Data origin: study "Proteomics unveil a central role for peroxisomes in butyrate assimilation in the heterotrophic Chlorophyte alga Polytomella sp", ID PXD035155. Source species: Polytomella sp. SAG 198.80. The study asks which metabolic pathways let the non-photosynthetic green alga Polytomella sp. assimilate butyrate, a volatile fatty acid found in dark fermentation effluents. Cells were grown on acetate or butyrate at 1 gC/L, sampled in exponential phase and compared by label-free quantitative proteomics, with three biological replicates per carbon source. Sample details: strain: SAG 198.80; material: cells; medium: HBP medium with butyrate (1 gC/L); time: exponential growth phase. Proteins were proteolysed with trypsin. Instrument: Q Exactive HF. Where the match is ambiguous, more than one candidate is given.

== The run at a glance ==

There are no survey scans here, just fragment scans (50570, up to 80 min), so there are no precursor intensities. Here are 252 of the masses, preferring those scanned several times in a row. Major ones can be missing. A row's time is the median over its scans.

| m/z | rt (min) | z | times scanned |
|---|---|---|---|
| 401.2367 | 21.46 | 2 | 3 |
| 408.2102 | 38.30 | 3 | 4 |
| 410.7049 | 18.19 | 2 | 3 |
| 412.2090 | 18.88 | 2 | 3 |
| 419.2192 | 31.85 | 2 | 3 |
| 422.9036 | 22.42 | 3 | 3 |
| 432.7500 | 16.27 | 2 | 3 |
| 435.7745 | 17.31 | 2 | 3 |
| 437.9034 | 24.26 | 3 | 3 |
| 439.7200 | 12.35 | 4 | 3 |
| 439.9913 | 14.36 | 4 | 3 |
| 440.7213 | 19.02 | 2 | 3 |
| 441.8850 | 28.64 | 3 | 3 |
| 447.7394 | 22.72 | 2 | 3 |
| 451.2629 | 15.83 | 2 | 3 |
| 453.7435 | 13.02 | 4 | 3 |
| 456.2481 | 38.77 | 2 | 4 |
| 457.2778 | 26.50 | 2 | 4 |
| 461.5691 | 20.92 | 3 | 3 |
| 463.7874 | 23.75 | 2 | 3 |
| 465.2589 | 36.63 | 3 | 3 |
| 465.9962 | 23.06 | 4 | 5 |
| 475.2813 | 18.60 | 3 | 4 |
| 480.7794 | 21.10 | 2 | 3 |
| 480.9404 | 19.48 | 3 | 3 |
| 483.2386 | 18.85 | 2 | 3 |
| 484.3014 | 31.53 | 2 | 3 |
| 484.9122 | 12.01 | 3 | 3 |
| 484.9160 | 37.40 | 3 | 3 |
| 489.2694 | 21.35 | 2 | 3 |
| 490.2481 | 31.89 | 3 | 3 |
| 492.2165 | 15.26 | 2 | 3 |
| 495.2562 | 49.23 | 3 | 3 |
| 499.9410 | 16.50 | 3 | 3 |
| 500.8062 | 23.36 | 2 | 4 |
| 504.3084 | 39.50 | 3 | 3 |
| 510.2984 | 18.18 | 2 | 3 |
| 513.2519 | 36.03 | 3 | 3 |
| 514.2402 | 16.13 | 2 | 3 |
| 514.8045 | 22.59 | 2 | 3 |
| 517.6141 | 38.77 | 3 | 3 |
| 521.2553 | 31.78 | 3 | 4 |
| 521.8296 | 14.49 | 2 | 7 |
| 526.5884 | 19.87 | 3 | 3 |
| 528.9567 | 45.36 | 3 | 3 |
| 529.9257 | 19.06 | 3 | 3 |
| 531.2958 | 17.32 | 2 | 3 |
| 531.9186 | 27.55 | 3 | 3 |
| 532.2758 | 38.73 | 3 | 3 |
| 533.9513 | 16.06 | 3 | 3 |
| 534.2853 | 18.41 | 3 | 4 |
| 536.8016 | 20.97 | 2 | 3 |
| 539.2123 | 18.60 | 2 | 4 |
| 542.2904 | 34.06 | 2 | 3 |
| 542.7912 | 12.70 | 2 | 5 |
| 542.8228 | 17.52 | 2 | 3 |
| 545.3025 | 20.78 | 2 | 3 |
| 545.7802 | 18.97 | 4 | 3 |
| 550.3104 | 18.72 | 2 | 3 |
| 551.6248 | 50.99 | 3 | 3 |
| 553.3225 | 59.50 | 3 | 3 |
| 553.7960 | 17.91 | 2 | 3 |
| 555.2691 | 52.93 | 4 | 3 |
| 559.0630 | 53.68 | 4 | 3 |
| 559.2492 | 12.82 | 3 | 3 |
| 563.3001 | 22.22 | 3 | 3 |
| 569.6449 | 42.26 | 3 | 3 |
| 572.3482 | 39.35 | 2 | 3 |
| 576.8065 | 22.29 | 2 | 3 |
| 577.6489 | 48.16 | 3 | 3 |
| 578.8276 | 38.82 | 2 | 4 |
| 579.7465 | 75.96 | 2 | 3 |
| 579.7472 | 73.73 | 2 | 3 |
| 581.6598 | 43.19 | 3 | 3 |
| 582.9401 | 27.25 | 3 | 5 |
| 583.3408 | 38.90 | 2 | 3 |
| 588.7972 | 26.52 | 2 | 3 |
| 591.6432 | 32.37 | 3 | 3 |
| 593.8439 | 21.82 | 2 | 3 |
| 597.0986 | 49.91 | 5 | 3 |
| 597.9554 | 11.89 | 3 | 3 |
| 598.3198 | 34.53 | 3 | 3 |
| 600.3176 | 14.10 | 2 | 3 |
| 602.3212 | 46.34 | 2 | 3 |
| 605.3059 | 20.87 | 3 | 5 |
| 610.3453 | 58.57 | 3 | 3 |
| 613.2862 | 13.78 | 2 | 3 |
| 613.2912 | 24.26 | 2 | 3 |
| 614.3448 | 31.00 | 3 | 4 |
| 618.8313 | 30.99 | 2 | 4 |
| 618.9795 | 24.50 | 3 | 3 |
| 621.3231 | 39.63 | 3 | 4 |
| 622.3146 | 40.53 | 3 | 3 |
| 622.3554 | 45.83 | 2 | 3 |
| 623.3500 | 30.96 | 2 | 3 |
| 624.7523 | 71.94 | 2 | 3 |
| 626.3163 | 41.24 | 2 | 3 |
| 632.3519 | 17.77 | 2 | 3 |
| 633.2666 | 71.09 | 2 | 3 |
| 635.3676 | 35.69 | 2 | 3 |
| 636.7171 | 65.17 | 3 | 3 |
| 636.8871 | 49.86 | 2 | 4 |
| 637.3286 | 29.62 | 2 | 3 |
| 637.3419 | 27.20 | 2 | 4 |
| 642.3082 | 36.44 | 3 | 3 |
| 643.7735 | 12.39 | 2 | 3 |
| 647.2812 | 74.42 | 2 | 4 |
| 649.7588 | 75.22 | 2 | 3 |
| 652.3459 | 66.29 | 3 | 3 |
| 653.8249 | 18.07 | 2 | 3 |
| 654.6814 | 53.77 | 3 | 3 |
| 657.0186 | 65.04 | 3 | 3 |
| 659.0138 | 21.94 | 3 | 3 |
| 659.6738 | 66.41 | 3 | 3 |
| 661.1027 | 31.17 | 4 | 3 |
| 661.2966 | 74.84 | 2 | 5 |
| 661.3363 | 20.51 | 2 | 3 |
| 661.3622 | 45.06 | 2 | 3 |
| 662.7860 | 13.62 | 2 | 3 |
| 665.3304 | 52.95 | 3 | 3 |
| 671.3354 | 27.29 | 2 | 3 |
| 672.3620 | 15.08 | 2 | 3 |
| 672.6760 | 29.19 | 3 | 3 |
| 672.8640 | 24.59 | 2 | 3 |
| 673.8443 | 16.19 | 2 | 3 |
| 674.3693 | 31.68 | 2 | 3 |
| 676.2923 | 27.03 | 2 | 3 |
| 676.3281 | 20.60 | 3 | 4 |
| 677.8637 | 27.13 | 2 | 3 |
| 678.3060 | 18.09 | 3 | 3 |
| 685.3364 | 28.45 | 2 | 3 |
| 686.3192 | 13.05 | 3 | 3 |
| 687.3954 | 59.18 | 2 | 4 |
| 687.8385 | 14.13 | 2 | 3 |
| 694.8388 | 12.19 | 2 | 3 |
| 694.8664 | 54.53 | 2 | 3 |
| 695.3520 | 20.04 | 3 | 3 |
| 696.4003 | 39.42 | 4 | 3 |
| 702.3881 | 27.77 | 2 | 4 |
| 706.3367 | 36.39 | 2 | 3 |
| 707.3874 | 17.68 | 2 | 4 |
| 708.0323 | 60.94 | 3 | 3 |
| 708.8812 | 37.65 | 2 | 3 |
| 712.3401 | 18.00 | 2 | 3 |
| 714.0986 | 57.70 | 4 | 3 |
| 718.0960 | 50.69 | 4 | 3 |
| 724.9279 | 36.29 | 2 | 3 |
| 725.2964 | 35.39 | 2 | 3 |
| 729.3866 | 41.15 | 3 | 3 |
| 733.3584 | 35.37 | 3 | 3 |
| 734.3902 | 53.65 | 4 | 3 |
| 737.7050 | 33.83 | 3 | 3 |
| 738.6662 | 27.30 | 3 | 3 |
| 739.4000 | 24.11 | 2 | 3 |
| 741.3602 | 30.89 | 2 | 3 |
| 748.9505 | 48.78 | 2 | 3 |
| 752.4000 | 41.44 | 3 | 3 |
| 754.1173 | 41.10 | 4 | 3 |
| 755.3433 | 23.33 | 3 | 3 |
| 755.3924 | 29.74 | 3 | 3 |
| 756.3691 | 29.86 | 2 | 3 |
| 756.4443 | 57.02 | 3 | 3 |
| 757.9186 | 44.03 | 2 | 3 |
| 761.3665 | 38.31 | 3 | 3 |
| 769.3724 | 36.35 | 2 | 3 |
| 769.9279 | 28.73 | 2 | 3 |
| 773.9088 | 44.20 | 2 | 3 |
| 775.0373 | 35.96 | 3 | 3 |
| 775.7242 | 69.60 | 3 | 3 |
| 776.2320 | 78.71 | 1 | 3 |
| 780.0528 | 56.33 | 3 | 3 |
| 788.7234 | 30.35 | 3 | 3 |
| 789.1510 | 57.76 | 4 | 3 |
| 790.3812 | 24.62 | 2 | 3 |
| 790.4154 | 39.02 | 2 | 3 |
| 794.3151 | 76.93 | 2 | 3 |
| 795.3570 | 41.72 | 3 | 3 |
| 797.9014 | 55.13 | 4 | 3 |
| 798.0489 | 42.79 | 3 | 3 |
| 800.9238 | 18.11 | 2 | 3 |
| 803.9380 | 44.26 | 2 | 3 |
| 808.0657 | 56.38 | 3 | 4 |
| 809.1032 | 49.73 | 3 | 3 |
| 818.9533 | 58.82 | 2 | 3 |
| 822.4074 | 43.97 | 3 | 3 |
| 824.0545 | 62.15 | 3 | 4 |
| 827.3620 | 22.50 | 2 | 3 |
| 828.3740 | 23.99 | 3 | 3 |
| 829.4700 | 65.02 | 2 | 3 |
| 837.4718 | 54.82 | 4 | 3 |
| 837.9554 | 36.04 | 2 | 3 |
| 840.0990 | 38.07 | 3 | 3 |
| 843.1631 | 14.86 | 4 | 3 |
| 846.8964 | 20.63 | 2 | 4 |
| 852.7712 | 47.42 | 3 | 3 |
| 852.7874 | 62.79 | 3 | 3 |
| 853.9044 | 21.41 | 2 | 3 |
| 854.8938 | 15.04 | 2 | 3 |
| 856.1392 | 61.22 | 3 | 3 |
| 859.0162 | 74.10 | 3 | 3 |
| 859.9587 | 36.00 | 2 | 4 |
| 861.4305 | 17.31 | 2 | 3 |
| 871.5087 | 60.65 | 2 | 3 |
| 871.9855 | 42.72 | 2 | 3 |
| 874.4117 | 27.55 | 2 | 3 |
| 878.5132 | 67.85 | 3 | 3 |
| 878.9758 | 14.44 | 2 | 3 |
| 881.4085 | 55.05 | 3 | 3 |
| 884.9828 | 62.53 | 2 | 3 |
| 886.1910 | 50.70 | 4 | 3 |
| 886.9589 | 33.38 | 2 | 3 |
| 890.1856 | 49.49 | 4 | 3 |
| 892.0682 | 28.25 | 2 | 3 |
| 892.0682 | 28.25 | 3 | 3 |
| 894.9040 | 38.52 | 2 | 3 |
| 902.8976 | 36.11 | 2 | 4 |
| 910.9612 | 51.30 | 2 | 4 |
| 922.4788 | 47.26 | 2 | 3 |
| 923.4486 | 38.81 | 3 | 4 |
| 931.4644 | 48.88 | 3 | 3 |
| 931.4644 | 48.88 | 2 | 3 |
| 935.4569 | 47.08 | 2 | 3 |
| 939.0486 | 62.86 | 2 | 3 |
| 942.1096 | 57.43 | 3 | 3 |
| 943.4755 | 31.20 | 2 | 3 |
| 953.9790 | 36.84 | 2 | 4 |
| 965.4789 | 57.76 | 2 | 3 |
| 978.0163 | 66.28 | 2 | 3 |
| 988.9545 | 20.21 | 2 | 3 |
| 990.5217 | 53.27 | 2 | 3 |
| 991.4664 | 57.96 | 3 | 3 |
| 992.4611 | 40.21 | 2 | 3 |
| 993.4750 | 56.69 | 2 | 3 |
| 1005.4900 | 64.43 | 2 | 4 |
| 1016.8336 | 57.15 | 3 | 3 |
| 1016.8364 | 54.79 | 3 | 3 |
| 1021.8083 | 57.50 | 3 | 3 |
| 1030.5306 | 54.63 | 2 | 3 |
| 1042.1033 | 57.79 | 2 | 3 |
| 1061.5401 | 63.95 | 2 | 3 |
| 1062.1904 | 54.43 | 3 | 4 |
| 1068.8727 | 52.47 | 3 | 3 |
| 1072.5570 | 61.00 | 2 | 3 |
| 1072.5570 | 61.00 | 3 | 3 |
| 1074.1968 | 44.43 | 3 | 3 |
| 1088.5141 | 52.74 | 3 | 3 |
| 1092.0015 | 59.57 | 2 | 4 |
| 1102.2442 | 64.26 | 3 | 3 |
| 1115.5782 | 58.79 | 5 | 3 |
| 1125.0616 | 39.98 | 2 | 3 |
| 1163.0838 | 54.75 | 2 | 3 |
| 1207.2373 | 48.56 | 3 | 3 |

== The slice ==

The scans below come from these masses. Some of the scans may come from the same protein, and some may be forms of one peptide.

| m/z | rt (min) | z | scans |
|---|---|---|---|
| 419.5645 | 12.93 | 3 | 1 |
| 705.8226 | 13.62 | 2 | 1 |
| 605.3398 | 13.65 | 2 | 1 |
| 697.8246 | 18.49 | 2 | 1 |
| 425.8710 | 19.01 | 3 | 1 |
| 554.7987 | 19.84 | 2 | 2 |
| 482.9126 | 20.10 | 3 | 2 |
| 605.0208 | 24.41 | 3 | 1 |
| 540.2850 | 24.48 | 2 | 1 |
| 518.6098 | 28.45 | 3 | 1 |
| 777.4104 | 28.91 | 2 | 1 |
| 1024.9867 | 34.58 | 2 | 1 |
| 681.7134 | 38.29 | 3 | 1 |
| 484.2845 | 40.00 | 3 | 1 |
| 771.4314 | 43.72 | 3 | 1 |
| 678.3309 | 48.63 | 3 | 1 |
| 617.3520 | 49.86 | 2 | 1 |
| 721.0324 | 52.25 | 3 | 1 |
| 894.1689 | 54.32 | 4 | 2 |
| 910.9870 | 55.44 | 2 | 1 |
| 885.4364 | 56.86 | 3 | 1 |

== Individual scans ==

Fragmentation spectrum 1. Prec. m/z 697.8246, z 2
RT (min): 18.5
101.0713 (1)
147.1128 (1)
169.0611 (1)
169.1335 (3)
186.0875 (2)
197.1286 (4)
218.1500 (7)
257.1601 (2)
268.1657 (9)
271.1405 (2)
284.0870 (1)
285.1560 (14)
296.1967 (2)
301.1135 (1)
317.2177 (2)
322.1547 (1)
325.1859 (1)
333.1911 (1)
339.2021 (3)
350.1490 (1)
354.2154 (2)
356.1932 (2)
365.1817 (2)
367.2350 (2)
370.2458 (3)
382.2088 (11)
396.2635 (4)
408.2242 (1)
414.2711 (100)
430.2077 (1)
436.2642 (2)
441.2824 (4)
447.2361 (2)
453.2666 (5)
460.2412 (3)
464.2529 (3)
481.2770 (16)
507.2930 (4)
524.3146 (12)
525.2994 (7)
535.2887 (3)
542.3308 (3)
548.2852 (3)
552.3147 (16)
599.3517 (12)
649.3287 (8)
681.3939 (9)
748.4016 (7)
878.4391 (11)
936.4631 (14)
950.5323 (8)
Ranking:
- GQDSAGMVTTNWK [strong]
Source protein: amidophosphoribosyltransferase (PPAR00522_LOCUS5685, A0A7S0UV96, Polytomella parva)
Ions assigned:
101.0713  immonium Q
147.1128  y1
169.0611  b2-NH3
186.0875  b2
284.0870  b3-NH3
301.1135  b3
333.1911  y2
430.2077  y3-NH3
447.2361  y3
548.2852  y4
649.3287  y5
748.4016  y6
936.4631  y8

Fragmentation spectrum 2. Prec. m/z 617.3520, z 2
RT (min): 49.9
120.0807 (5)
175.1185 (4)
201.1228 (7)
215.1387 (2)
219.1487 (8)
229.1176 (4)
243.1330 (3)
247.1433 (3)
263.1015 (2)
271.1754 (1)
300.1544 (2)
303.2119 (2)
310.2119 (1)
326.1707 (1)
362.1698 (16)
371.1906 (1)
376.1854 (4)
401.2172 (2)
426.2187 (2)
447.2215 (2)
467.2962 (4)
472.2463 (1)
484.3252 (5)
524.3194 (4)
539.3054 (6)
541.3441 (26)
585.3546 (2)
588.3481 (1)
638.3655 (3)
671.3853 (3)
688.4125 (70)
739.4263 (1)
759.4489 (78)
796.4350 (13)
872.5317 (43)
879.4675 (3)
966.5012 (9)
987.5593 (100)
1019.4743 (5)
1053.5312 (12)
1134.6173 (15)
Ranking:
- VFDLAFGPVIR [very strong]
Source protein: Cytochrome b-c1 complex subunit 7 (PPAR00522_LOCUS2184, A0A6U0U149, Polytomella parva)
Ions assigned:
120.0807  immonium F
175.1185  y1
201.1228  int(DL-CO)
219.1487  a2
229.1176  int(DL)
247.1433  b2
263.1015  int(FD)
271.1754  y5²⁺
300.1544  int(DLA)
310.2119  int(PVI)
362.1698  b3
376.1854  int(FDL)
401.2172  int(FGPV)
447.2215  int(FDLA)
467.2962  y4-NH3
484.3252  y4
524.3194  y5-NH3
541.3441  y5
671.3853  y6-NH3
688.4125  y6
759.4489  y7
872.5317  y8
987.5593  y9
1134.6173  y10

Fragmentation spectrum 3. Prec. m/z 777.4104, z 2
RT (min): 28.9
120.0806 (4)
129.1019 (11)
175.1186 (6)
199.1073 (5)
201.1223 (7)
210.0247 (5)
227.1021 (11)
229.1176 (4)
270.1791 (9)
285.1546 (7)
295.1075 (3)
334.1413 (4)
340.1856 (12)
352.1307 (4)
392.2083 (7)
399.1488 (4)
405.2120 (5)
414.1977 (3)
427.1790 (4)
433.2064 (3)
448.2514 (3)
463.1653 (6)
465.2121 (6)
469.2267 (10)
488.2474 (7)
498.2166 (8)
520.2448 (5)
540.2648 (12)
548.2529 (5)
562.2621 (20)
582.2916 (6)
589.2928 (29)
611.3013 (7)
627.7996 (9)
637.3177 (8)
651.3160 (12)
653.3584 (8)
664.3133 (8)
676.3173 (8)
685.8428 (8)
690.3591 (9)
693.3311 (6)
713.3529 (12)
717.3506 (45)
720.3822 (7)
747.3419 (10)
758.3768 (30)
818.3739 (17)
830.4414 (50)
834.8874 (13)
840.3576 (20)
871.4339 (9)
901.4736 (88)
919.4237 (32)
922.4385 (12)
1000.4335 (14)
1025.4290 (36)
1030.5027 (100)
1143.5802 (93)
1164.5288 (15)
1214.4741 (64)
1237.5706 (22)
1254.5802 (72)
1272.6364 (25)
Ranking:
- IAPELEALQTPSER [very strong]
Source protein: Cytochrome b-c1 complex subunit 7 (PPAR00522_LOCUS2184, A0A6U0U149, Polytomella parva)
Ions assigned:
175.1186  y1
199.1073  int(TP)
227.1021  int(PE)
340.1856  int(PEL)
414.1977  int(QTPS)
469.2267  int(PELE)
488.2474  y4
540.2648  int(PELEA)
589.2928  y5
653.3584  b6
717.3506  y6
830.4414  y7
901.4736  y8
1030.5027  y9
1143.5802  y10
1272.6364  y11

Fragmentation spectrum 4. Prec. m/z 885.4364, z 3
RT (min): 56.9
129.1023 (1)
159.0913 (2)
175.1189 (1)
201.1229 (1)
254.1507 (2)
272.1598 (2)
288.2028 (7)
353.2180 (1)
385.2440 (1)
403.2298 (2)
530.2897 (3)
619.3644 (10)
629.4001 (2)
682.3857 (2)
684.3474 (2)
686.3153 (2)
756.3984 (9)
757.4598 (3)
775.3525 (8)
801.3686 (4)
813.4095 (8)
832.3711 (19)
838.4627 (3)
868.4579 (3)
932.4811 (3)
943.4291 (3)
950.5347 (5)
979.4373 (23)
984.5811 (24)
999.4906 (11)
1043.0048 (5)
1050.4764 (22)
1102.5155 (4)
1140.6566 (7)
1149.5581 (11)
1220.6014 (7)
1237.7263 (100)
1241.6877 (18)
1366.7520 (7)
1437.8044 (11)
Ranking:
- SIAIFESAPTETWAVAFGPSTEEGR as its M+1 isotope [strong]
Source protein: Anaphase-promoting complex subunit 4 WD40 domain-containing protein (PPAR00522_LOCUS22621, A0A7S0YU27, Polytomella parva)
Ions assigned:
159.0913  immonium W
175.1189  y1
201.1229  b2
254.1507  b3-H2O
272.1598  b3
385.2440  b4
686.3153  int(PTETWA)
775.3525  y7
832.3711  y8
979.4373  y9
1050.4764  y10
1149.5581  y11
1220.6014  y12

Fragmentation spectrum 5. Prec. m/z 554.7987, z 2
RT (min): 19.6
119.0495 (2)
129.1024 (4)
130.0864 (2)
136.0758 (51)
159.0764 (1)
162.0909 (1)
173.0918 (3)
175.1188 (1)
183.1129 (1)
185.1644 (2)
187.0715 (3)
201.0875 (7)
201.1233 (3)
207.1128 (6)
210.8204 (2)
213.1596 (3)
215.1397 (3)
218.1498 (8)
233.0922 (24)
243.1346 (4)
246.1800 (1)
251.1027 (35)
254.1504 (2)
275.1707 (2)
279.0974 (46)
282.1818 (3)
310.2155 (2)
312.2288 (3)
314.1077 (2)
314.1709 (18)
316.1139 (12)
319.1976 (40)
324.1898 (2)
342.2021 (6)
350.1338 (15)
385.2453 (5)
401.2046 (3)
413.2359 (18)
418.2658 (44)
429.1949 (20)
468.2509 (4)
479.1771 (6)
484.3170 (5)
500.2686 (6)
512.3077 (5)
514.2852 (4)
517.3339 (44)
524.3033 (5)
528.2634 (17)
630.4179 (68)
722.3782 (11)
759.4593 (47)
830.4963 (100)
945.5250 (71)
Ranking: unassigned

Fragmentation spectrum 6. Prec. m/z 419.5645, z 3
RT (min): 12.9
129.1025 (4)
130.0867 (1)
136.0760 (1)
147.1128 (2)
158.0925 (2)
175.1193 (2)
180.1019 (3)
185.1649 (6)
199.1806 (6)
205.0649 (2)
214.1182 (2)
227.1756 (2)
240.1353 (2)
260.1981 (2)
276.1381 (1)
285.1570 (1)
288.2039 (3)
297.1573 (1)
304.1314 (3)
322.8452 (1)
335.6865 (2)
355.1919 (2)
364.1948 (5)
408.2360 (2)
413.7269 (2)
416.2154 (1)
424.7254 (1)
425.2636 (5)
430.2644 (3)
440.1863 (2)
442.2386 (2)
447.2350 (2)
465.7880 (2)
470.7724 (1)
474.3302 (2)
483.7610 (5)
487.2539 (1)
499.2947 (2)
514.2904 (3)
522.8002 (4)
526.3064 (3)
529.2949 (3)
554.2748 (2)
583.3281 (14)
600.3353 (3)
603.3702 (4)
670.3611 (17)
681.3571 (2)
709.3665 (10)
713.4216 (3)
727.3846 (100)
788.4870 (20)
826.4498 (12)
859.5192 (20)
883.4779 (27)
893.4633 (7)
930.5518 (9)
Ranking:
- LLM(+15.99)GVGSGTHIR [very strong]
Source protein: glucose-1-phosphate adenylyltransferase (PPAR00522_LOCUS19355, A0A7S0VIW4, Polytomella parva)
Ions assigned:
158.0925  y1-NH3
175.1193  y1
199.1806  a2
205.0649  int(M(+15.99)G)
214.1182  int(GVG)
227.1756  b2
288.2039  y2
304.1314  int(M(+15.99)GV)
335.6865  y6²⁺
355.1919  y7-H2O²⁺
364.1948  y7²⁺
408.2360  y3-NH3
413.7269  y8²⁺
425.2636  y3
442.2386  y9²⁺
526.3064  y4
583.3281  y5
670.3611  y6
709.3665  y7-H2O
727.3846  y7
826.4498  y8
883.4779  y9
Likely interfering peptide: LVNAAGKETLIK/3 at m/z 419.59, with y1 147.1128, y2 260.1981, y4 474.3302, y5 603.3702, y7 788.4870, y8 859.5192

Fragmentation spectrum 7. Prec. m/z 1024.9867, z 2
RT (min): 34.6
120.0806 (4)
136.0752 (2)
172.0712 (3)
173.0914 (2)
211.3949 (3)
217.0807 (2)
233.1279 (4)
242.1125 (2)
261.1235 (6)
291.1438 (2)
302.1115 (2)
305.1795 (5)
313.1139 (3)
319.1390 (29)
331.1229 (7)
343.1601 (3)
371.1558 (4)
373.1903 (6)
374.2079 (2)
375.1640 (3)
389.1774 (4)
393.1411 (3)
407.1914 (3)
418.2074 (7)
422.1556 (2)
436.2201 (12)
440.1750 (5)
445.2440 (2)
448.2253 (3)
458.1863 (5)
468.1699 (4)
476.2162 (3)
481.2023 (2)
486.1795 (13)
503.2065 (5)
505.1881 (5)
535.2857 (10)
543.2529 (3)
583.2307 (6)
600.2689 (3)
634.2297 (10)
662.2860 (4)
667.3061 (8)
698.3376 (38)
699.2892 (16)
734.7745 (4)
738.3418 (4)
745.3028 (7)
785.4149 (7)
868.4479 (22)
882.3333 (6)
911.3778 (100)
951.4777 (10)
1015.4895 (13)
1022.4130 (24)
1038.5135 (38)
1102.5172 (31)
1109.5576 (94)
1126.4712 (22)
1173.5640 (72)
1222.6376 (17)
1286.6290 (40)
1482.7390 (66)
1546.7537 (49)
Ranking:
- TASENPYIASM(+15.99)GIYVMSAK [very strong]
Source protein: glucose-1-phosphate adenylyltransferase (PPAR00522_LOCUS19355, A0A7S0VIW4, Polytomella parva)
Ions assigned:
136.0752  immonium Y
173.0914  b2
242.1125  b3-H2O
305.1795  y3
313.1139  int(SEN-H2O)
331.1229  int(SEN)
371.1558  b4-H2O
374.2079  int(PYI)
375.1640  int(NPY)
418.2074  y4-H2O
436.2201  y4
445.2440  int(PYIA)
486.1795  b5-NH3
503.2065  b5
535.2857  y5
543.2529  y10-NH3²⁺
583.2307  b6-NH3
600.2689  b6
698.3376  y6
745.3028  b7-H2O
868.4479  y8
1015.4895  y9
1102.5172  y10
1109.5576  y11-CH4SO
1173.5640  y11
1222.6376  y12-CH4SO
1286.6290  y12
1546.7537  y14

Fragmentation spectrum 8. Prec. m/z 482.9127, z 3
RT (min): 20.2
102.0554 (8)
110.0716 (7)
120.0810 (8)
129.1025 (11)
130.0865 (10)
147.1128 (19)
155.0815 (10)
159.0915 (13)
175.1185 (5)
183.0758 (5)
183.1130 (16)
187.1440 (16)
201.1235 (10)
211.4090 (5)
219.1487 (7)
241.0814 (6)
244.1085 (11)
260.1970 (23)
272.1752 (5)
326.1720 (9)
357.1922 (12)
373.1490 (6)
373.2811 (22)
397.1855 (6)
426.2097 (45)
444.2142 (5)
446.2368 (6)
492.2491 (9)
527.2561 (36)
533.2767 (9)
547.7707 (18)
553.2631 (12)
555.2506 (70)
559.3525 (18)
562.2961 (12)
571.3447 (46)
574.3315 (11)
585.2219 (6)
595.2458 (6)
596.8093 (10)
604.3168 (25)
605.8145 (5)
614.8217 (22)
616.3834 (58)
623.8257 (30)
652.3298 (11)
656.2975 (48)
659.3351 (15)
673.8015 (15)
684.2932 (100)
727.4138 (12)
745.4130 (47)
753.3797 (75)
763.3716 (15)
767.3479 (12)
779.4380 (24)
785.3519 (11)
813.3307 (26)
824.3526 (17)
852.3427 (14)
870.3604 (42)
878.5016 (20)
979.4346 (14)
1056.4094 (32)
Ranking:
- EASREEEGWIIK [very strong]
Source protein: glucose-1-phosphate adenylyltransferase (PPAR00522_LOCUS19355, A0A7S0VIW4, Polytomella parva)
Ions assigned:
102.0554  a1
129.1025  y1-H2O
130.0865  y1-NH3
147.1128  y1
159.0915  immonium W
183.0758  b2-H2O
187.1440  y3²⁺
244.1085  int(GW)
260.1970  y2
357.1922  int(GWI)
373.1490  int(EGW)
373.2811  y3
426.2097  b4-H2O
444.2142  b4
555.2506  b5-H2O
559.3525  y4
614.8217  y10-H2O²⁺
616.3834  y5
623.8257  y10²⁺
659.3351  y11²⁺
684.2932  b6-H2O
727.4138  y6-H2O
745.4130  y6
813.3307  b7-H2O
870.3604  b8-H2O

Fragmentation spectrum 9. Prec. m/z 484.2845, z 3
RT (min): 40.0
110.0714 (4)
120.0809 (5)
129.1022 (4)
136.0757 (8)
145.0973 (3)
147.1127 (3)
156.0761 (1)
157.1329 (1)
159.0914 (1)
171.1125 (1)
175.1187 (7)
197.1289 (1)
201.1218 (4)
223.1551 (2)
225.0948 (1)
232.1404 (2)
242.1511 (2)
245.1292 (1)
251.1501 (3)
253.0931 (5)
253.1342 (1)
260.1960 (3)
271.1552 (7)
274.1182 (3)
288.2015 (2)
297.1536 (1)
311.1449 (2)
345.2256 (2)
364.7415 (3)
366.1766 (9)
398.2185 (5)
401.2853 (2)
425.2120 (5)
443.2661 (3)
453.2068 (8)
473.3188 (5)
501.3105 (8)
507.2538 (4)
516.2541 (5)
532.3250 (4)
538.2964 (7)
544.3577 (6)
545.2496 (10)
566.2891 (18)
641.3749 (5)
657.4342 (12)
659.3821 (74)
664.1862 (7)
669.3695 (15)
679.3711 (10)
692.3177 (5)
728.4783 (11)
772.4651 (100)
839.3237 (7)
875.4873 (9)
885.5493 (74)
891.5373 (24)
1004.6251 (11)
Ranking:
- LSLDHLIGTNVLR [very strong]
Source protein: NUC153 domain-containing protein (PPAR00522_LOCUS14246, A0A7S0V3K7, Polytomella parva)
Ions assigned:
110.0714  immonium H
171.1125  int(IG)
175.1187  y1
201.1218  b2
223.1551  int(HL-CO)
225.0948  int(DH-CO)
251.1501  int(HL)
253.0931  int(DH)
288.2015  y2
366.1766  int(LDH)
453.2068  int(SLDH)
501.3105  y4
538.2964  a5
566.2891  b5
641.3749  y6-H2O
659.3821  y6
669.3695  y12²⁺
679.3711  b6
772.4651  y7
885.5493  y8

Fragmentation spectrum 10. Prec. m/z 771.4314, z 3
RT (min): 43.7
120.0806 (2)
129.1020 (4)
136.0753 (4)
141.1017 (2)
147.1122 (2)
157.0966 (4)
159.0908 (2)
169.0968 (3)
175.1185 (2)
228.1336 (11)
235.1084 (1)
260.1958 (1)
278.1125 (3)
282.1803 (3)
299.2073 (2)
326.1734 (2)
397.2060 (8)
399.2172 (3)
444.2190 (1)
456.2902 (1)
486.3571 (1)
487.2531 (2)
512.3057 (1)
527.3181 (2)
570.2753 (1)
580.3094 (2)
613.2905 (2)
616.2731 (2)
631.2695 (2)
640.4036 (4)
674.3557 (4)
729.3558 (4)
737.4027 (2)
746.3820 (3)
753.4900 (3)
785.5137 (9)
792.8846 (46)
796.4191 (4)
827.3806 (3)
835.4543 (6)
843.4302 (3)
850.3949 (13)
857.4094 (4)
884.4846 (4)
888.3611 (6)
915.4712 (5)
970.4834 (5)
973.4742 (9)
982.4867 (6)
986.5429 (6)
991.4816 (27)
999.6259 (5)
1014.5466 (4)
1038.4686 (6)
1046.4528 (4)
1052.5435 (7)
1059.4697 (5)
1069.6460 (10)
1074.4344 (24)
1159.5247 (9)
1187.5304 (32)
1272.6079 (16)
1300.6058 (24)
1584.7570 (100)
Against scan 8, the neutral mass is about 865.56 Da heavier. The peaks in common include that scan's b4, y1 and y2.
Ranking:
- EASREEEGWIIKDGIIIIIK [strong]
Source protein: glucose-1-phosphate adenylyltransferase (PPAR00522_LOCUS19355, A0A7S0VIW4, Polytomella parva)
Ions assigned:
129.1020  y1-H2O
147.1122  y1
159.0908  immonium W
260.1958  y2
444.2190  b4
486.3571  y4
857.4094  b15²⁺
888.3611  b8
970.4834  b17²⁺
1074.4344  b9
1159.5247  a10
1187.5304  b10
1272.6079  a11
1300.6058  b11

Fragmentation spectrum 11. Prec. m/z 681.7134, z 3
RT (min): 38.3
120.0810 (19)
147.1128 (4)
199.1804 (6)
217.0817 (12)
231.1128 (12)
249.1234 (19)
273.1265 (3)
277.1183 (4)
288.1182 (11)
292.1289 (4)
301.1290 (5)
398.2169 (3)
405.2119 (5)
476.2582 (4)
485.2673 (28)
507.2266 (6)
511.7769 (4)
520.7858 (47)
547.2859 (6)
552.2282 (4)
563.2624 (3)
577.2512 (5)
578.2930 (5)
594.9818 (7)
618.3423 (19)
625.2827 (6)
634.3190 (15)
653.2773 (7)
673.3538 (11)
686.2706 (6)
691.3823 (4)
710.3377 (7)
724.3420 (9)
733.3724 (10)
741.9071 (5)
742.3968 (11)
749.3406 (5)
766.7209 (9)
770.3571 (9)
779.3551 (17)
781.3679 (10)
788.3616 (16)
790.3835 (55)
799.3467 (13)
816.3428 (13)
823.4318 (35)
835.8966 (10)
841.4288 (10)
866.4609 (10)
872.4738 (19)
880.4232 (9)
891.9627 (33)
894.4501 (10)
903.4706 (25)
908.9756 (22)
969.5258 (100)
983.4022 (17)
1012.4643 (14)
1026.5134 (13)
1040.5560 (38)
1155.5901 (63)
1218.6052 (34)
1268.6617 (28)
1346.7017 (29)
Ranking:
- ILSNAVVKDSLLGDGC(+57.02)IIR [strong]
Source protein: glucose-1-phosphate adenylyltransferase (PPAR00522_LOCUS19355, A0A7S0VIW4, Polytomella parva)
Ions assigned:
199.1804  a2
618.3423  y5
733.3724  y6
741.9071  b15²⁺
790.3835  y7
903.4706  y8
908.9756  y17²⁺
1218.6052  y11
1346.7017  y12

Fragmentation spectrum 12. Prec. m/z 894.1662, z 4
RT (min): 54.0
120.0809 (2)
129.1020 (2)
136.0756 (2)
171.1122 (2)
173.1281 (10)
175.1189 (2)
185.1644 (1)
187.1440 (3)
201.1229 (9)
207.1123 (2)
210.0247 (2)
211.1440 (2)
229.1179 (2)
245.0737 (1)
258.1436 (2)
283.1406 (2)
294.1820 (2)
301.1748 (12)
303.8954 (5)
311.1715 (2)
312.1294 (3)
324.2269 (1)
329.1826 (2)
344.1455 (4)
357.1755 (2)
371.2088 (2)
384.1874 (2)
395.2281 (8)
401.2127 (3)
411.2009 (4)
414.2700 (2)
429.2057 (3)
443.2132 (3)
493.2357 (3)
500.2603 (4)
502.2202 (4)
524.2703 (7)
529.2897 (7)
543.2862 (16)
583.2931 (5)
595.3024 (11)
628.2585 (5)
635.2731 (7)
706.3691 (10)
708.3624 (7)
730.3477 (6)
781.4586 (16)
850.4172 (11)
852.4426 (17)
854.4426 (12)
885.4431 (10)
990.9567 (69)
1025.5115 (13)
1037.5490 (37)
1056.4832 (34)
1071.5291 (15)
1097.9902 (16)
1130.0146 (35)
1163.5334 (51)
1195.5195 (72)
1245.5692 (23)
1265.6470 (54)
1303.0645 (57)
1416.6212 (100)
Ranking:
- SLIGANSVVEDVMM(+15.99)MGSDFYEKEEDRPNLPGK [moderate]
- SLIGANSVVEDVM(+15.99)MMGSDFYEKEEDRPNLPGK [very weak]
- SLIGANSVVEDVMMM(+15.99)GSDFYEKEEDRPNLPGK [very weak]
Same sequence; the site is what is uncertain.
Source protein: glucose-1-phosphate adenylyltransferase (PPAR00522_LOCUS19355, A0A7S0VIW4, Polytomella parva)
Ions assigned for the leading candidate:
120.0809  immonium F
129.1020  y1-H2O
136.0756  immonium Y
171.1122  int(IG)
173.1281  a2
201.1229  b2
211.1440  int(LP)
229.1179  int(VE)
245.0737  int(ED)
258.1436  int(EK)
344.1455  int(VED)
414.2700  y4
443.2132  int(VVED)
706.3691  y12²⁺
781.4586  y7
990.9567  y17²⁺
1056.4832  y18²⁺
1130.0146  y19²⁺
1195.5195  y20²⁺
1265.6470  y11-NH3
1416.6212  y24²⁺

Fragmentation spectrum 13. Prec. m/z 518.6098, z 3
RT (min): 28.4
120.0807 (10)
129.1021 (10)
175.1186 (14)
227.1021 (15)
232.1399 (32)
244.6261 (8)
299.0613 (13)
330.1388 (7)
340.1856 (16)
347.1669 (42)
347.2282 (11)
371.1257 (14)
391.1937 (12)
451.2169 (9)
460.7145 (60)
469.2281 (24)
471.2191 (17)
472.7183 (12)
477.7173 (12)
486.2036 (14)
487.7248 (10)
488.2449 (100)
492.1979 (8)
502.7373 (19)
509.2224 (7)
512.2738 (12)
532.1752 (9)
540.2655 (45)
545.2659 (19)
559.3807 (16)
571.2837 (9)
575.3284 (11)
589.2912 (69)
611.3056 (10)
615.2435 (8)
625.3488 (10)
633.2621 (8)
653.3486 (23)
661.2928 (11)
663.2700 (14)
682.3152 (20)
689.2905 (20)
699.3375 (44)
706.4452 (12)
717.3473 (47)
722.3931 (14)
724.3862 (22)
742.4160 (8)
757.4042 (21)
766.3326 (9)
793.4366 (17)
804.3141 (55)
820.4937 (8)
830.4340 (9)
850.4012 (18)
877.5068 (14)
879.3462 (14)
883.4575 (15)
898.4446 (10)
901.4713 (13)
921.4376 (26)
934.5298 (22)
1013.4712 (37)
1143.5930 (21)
Same neutral mass as scan 3, at another charge and at about the same time. Shared peaks include that scan's b6, y1, y4, y5, y6, y7, y8 and y10.
Ranking:
- IAPELEALQTPSER [very strong]
Source protein: Cytochrome b-c1 complex subunit 7 (PPAR00522_LOCUS2184, A0A6U0U149, Polytomella parva)
Ions assigned:
175.1186  y1
244.6261  y4²⁺
340.1856  int(PEL)
391.1937  y3
469.2281  int(PELE)
471.2191  y4-NH3
488.2449  y4
540.2655  int(PELEA)
571.2837  y5-H2O
589.2912  y5
653.3486  b6
699.3375  y6-H2O
717.3473  y6
724.3862  b7
830.4340  y7
883.4575  y8-H2O
901.4713  y8
1143.5930  y10

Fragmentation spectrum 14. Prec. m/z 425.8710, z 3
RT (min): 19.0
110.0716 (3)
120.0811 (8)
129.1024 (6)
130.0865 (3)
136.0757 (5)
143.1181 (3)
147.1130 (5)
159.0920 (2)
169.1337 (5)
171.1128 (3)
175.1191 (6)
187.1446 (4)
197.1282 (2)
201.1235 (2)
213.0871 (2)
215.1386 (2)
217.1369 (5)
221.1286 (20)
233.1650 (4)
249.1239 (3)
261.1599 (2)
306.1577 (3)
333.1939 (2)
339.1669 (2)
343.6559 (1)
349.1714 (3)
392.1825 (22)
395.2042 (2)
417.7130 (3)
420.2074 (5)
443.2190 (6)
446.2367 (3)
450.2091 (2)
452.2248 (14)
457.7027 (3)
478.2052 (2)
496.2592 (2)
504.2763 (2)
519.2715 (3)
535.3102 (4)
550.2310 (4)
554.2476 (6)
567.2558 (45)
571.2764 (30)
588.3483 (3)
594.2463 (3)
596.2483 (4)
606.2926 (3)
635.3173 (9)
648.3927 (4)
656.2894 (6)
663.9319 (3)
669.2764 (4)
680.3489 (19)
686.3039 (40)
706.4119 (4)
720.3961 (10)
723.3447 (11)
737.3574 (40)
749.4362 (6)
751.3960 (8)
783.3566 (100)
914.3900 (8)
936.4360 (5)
Ranking:
- TFIMPDQHMR [very strong]
Source protein: amidophosphoribosyltransferase (PPAR00522_LOCUS5685, A0A7S0UV96, Polytomella parva)
Ions assigned:
110.0716  immonium H
120.0811  immonium F
175.1191  y1
213.0871  int(PD)
221.1286  a2
233.1650  int(FI-CO)
249.1239  b2
261.1599  int(FI)
306.1577  y2
343.6559  y5²⁺
392.1825  y6²⁺
443.2190  y3
457.7027  y7²⁺
478.2052  int(PDQH)
554.2476  y4-NH3
571.2764  y4
669.2764  y5-NH3
686.3039  y5
783.3566  y6
914.3900  y7

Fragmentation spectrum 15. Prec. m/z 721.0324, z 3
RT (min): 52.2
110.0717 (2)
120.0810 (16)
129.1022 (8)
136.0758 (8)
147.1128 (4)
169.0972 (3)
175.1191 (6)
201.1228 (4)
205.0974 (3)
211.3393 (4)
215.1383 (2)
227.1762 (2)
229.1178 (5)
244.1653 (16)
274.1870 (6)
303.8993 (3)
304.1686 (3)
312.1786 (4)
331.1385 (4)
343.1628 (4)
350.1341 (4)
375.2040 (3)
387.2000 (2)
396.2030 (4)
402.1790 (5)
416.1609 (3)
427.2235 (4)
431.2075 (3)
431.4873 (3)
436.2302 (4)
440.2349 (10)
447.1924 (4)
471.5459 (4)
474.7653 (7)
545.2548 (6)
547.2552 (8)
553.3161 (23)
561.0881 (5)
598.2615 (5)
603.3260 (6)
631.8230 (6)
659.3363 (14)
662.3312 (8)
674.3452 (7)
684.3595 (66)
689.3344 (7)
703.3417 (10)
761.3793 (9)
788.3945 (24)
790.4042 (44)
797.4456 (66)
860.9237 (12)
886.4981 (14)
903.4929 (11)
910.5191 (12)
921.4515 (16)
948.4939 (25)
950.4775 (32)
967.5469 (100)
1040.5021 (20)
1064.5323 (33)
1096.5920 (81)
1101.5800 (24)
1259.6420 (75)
Ranking:
- FGGNANVELYEGLLMLQHR [very strong]
Source protein: amidophosphoribosyltransferase (PPAR00522_LOCUS5685, A0A7S0UV96, Polytomella parva)
Ions assigned:
110.0717  immonium H
120.0810  immonium F
136.0758  immonium Y
175.1191  y1
201.1228  int(VE-CO)
205.0974  b2
227.1762  int(LL)
229.1178  int(VE)
312.1786  y2
343.1628  int(NVE)
350.1341  int(YEG)
440.2349  y3
447.1924  b5
553.3161  y4
684.3595  y5
797.4456  y6
910.5191  y7
950.4775  y16²⁺
967.5469  y8
1096.5920  y9
1259.6420  y10

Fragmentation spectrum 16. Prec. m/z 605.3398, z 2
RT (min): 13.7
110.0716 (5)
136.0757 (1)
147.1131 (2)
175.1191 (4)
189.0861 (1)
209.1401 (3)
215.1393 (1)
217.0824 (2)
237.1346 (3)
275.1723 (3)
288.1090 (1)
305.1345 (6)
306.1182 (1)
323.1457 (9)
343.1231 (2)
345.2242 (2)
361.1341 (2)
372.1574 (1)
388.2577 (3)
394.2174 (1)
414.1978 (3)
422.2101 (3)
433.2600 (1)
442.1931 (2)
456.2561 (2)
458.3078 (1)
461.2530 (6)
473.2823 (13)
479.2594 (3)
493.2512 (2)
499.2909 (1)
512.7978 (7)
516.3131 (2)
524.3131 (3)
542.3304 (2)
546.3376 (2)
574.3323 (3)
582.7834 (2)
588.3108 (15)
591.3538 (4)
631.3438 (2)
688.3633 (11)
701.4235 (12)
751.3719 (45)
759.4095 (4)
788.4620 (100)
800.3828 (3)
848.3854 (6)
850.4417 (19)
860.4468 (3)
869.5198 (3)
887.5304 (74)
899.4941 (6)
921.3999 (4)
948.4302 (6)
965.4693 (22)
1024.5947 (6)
Ranking:
- NAHVSGSVIGIR [very strong]
Source protein: glucose-1-phosphate adenylyltransferase (PPAR00522_LOCUS19355, A0A7S0VIW4, Polytomella parva)
Ions assigned:
110.0716  immonium H
175.1191  y1
209.1401  int(HV-CO)
237.1346  int(HV)
305.1345  b3-H2O
306.1182  b3-NH3
323.1457  b3
345.2242  y3
394.2174  a4
422.2101  b4
458.3078  y4
512.7978  y10²⁺
701.4235  y7
788.4620  y8
869.5198  y9-H2O
887.5304  y9
1024.5947  y10

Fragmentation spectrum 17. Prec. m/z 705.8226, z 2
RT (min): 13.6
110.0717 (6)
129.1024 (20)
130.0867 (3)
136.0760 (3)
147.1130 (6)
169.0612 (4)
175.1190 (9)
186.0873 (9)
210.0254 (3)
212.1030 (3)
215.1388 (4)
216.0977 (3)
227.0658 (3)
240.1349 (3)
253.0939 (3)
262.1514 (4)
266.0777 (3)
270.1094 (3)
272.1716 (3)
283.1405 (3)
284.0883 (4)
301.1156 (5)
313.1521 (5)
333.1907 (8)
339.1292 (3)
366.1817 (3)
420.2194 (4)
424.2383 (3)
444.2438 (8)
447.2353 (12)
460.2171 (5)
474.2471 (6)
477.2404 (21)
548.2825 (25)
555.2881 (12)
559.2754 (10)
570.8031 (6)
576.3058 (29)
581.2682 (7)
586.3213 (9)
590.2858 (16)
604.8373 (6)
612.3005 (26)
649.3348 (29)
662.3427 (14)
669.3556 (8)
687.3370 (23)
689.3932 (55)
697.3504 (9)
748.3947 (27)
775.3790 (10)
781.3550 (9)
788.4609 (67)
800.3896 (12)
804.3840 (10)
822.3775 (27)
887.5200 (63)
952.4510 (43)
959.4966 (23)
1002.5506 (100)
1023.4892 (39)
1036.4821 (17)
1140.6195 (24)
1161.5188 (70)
Relative to scan 1, the neutral mass is about 16.00 Da heavier. Shared peaks include scan 1's b2, b3, y1, y2, y3, y4, y5 and y6. Shifted by that mass: scan 1's y8 to 952.4510.
Ranking:
- GQDSAGM(+15.99)VTTNWK [very strong]
Source protein: amidophosphoribosyltransferase (PPAR00522_LOCUS5685, A0A7S0UV96, Polytomella parva)
Ions assigned:
129.1024  y1-H2O
130.0867  y1-NH3
147.1130  y1
169.0612  b2-NH3
186.0873  b2
216.0977  int(SAG)
284.0883  b3-NH3
301.1156  b3
333.1907  y2
447.2353  y3
548.2825  y4
649.3348  y5
748.3947  y6
952.4510  y8
959.4966  y9-CH4SO
1023.4892  y9

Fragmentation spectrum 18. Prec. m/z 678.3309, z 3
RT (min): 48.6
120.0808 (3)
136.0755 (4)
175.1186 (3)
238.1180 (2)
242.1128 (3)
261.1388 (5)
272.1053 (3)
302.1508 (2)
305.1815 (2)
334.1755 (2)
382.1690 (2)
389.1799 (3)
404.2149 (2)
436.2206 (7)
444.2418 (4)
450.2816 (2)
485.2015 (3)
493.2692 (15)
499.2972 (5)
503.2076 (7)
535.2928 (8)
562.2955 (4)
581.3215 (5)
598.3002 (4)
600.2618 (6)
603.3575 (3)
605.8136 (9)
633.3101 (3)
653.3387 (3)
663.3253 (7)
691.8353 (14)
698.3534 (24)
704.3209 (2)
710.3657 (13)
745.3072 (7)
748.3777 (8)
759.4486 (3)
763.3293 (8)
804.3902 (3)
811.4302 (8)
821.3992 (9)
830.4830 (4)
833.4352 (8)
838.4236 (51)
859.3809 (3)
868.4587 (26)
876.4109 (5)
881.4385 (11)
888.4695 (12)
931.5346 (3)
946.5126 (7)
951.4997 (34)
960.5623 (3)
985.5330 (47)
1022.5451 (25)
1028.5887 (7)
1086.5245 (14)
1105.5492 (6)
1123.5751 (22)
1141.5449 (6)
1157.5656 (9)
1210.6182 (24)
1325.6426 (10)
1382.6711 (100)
Against scan 7, this peptide measures about 15.99 Da lighter. The peaks in common include that scan's b5, b6, y3, y4, y5, y6 and y8. Shifted by that mass: that scan's y10 to 1086.5245, y11 to 1157.5656.
Ranking:
- TASENPYIASMGIYVMSAK [very strong]
Source protein: glucose-1-phosphate adenylyltransferase (PPAR00522_LOCUS19355, A0A7S0VIW4, Polytomella parva)
Ions assigned:
136.0755  immonium Y
242.1128  b3-H2O
302.1508  int(MGI)
305.1815  y3
334.1755  int(GIY)
436.2206  y4
485.2015  b5-H2O
503.2076  b5
535.2928  y5
600.2618  b6
698.3534  y6
745.3072  b7-H2O
763.3293  b7
811.4302  y7
859.3809  b8-NH3
868.4587  y8
876.4109  b8
1086.5245  y10
1157.5656  y11

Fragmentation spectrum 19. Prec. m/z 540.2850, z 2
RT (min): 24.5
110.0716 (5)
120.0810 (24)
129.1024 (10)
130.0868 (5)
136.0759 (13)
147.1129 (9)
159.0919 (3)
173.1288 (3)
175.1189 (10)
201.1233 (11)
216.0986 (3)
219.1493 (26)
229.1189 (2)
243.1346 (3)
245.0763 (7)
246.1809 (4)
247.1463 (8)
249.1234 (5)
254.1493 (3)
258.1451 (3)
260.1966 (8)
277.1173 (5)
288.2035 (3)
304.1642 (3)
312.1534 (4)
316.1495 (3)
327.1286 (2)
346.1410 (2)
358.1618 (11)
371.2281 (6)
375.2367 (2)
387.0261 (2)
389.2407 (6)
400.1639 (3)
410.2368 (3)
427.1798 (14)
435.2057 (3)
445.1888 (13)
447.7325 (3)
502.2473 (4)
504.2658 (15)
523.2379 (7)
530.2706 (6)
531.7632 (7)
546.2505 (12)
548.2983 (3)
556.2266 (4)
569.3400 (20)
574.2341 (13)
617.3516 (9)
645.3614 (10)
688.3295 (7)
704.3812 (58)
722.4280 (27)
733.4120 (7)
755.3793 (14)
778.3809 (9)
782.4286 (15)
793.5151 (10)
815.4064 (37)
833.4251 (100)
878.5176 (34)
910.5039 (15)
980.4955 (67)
Ranking:
- VFESIDEIK [very strong]
Source protein: Uncharacterized protein (PPAR00522_LOCUS20353, A0A7S0YP76, Polytomella parva)
Ions assigned:
120.0810  immonium F
129.1024  y1-H2O
130.0868  y1-NH3
147.1129  y1
173.1288  int(SI-CO)
201.1233  int(SI)
219.1493  a2
229.1189  int(ID)
243.1346  int(EI)
245.0763  int(DE)
247.1463  b2
249.1234  int(FE-CO)
260.1966  y2
277.1173  int(FE)
316.1495  int(SID)
358.1618  int(IDE)
371.2281  y3-H2O
389.2407  y3
504.2658  y4
617.3516  y5
704.3812  y6
815.4064  y7-H2O
833.4251  y7
980.4955  y8

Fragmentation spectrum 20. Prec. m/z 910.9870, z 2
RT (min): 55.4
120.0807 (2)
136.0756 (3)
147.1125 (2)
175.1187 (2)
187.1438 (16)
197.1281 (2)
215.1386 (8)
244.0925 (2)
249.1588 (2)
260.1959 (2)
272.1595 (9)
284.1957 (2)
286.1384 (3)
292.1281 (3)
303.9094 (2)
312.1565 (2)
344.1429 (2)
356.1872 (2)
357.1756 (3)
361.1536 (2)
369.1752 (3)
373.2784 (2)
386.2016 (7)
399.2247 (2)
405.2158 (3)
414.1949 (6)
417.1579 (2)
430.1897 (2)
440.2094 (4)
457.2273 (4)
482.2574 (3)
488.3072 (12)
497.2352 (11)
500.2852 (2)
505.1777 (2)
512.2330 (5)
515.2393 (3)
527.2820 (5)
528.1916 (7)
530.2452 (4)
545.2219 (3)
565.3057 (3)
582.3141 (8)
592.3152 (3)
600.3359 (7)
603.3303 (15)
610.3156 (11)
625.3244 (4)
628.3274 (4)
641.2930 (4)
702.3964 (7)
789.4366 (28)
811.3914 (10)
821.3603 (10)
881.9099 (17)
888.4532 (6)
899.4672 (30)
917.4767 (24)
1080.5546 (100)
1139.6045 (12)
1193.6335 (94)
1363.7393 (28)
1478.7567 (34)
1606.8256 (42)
Ranking:
- TLGADGLLYQSVDDLIK [very strong]
Source protein: amidophosphoribosyltransferase (PPAR00522_LOCUS5685, A0A7S0UV96, Polytomella parva)
Ions assigned:
136.0756  immonium Y
147.1125  y1
187.1438  a2
197.1281  b2-H2O
215.1386  b2
244.0925  int(GAD)
260.1959  y2
272.1595  b3
284.1957  int(GLL)
286.1384  int(DGL)
292.1281  int(YQ)
344.1429  int(DDL)
357.1756  int(LGAD)
373.2784  y3
399.2247  int(DGLL)
417.1579  int(SVDD)
430.1897  int(QSVD)
440.2094  b5-H2O
457.2273  int(DDLI)
488.3072  y4
497.2352  b6-H2O
515.2393  b6
600.3359  a7
603.3303  y5
610.3156  b7-H2O
628.3274  b7
702.3964  y6
789.4366  y7
899.4672  y8-H2O
917.4767  y8
1080.5546  y9
1193.6335  y10
1363.7393  y12
1478.7567  y13
1606.8256  y15

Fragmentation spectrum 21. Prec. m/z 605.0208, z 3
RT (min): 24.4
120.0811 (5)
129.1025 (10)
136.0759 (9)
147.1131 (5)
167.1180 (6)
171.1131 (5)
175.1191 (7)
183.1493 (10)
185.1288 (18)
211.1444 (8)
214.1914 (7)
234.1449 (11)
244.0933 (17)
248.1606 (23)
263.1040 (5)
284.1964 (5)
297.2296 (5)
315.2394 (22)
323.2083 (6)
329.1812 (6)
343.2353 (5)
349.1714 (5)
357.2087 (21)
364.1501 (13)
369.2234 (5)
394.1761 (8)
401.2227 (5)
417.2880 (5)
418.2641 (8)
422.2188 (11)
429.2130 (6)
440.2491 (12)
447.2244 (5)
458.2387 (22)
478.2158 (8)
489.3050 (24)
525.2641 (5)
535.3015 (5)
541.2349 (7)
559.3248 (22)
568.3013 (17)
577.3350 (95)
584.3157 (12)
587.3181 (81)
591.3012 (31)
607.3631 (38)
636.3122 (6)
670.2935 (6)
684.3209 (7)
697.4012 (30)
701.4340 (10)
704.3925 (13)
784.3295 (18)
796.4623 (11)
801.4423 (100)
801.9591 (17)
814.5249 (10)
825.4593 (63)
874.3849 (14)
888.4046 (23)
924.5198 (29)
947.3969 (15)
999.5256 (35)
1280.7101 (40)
Ranking:
- LPPPKPLAPTPIIEDSK [very strong]
Source protein: Uncharacterized protein (PPAR00522_LOCUS20353, A0A7S0YP76, Polytomella parva)
Ions assigned:
129.1025  y1-H2O
147.1131  y1
183.1493  a2
211.1444  b2
234.1449  y2
323.2083  int(PPK)
349.1714  y3
401.2227  y7²⁺
478.2158  y4
568.3013  int(PIIED)
577.3350  int(PLAPTP)
591.3012  y5
704.3925  y6
801.4423  y7
801.9591  y15²⁺
814.5249  b8
825.4593  b16-NH3²⁺
999.5256  y9
1280.7101  y12

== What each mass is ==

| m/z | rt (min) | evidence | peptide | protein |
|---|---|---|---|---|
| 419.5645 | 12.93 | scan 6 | LLM(+15.99)GVGSGTHIR | glucose-1-phosphate adenylyltransferase (A0A7S0VIW4) |
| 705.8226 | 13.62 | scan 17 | GQDSAGM(+15.99)VTTNWK | amidophosphoribosyltransferase (A0A7S0UV96) |
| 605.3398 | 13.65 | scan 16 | NAHVSGSVIGIR | glucose-1-phosphate adenylyltransferase (A0A7S0VIW4) |
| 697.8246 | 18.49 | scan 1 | GQDSAGMVTTNWK | amidophosphoribosyltransferase (A0A7S0UV96) |
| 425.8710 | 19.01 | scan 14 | TFIMPDQHMR | amidophosphoribosyltransferase (A0A7S0UV96) |
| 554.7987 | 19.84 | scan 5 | unlabelled | - |
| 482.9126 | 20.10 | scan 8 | EASREEEGWIIK | glucose-1-phosphate adenylyltransferase (A0A7S0VIW4) |
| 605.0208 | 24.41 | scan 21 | LPPPKPLAPTPIIEDSK | Uncharacterized protein (A0A7S0YP76) |
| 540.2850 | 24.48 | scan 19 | VFESIDEIK | Uncharacterized protein (A0A7S0YP76) |
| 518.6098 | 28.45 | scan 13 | IAPELEALQTPSER | Cytochrome b-c1 complex subunit 7 (A0A6U0U149) |
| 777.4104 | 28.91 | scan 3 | IAPELEALQTPSER | Cytochrome b-c1 complex subunit 7 (A0A6U0U149) |
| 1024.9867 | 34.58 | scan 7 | TASENPYIASM(+15.99)GIYVMSAK | glucose-1-phosphate adenylyltransferase (A0A7S0VIW4) |
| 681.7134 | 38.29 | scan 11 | ILSNAVVKDSLLGDGC(+57.02)IIR | glucose-1-phosphate adenylyltransferase (A0A7S0VIW4) |
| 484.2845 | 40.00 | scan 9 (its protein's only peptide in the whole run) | LSLDHLIGTNVLR | NUC153 domain-containing protein (A0A7S0V3K7) (rests on one peptide) |
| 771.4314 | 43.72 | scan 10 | EASREEEGWIIKDGIIIIIK | glucose-1-phosphate adenylyltransferase (A0A7S0VIW4) |
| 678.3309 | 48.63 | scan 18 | TASENPYIASMGIYVMSAK | glucose-1-phosphate adenylyltransferase (A0A7S0VIW4) |
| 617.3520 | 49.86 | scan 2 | VFDLAFGPVIR | Cytochrome b-c1 complex subunit 7 (A0A6U0U149) |
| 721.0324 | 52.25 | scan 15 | FGGNANVELYEGLLMLQHR | amidophosphoribosyltransferase (A0A7S0UV96) |
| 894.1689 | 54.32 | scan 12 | SLIGANSVVEDVMM(+15.99)MGSDFYEKEEDRPNLPGK (site uncertain) | glucose-1-phosphate adenylyltransferase (A0A7S0VIW4) |
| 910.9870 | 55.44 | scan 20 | TLGADGLLYQSVDDLIK | amidophosphoribosyltransferase (A0A7S0UV96) |
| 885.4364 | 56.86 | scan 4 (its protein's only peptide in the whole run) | SIAIFESAPTETWAVAFGPSTEEGR as its M+1 isotope | Anaphase-promoting complex subunit 4 WD40 domain-containing protein (A0A7S0YU27) (rests on one peptide) |

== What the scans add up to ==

- Scans 1, 14, 15, 17 and 20: 4 peptides of amidophosphoribosyltransferase (PPAR00522_LOCUS5685, A0A7S0UV96, Polytomella parva). These scans cover residues 93-124, 427-436 and 522-538 of its 601 residues.
- Scans 2, 3 and 13: 2 peptides of Cytochrome b-c1 complex subunit 7 (PPAR00522_LOCUS2184, A0A6U0U149, Polytomella parva). These scans cover residues 7-17 and 78-91 of its 122 residues.
- Scans 6, 7, 8, 10, 11, 12, 16 and 18: 7 peptides of glucose-1-phosphate adenylyltransferase (PPAR00522_LOCUS19355, A0A7S0VIW4, Polytomella parva). These scans cover residues 24-42, 127-145, 147-202 and 226-245 of its 255 residues.
- Scans 19 and 21: 2 peptides of Uncharacterized protein (PPAR00522_LOCUS20353, A0A7S0YP76, Polytomella parva). These scans cover residues 107-123 and 161-169 of its 217 residues.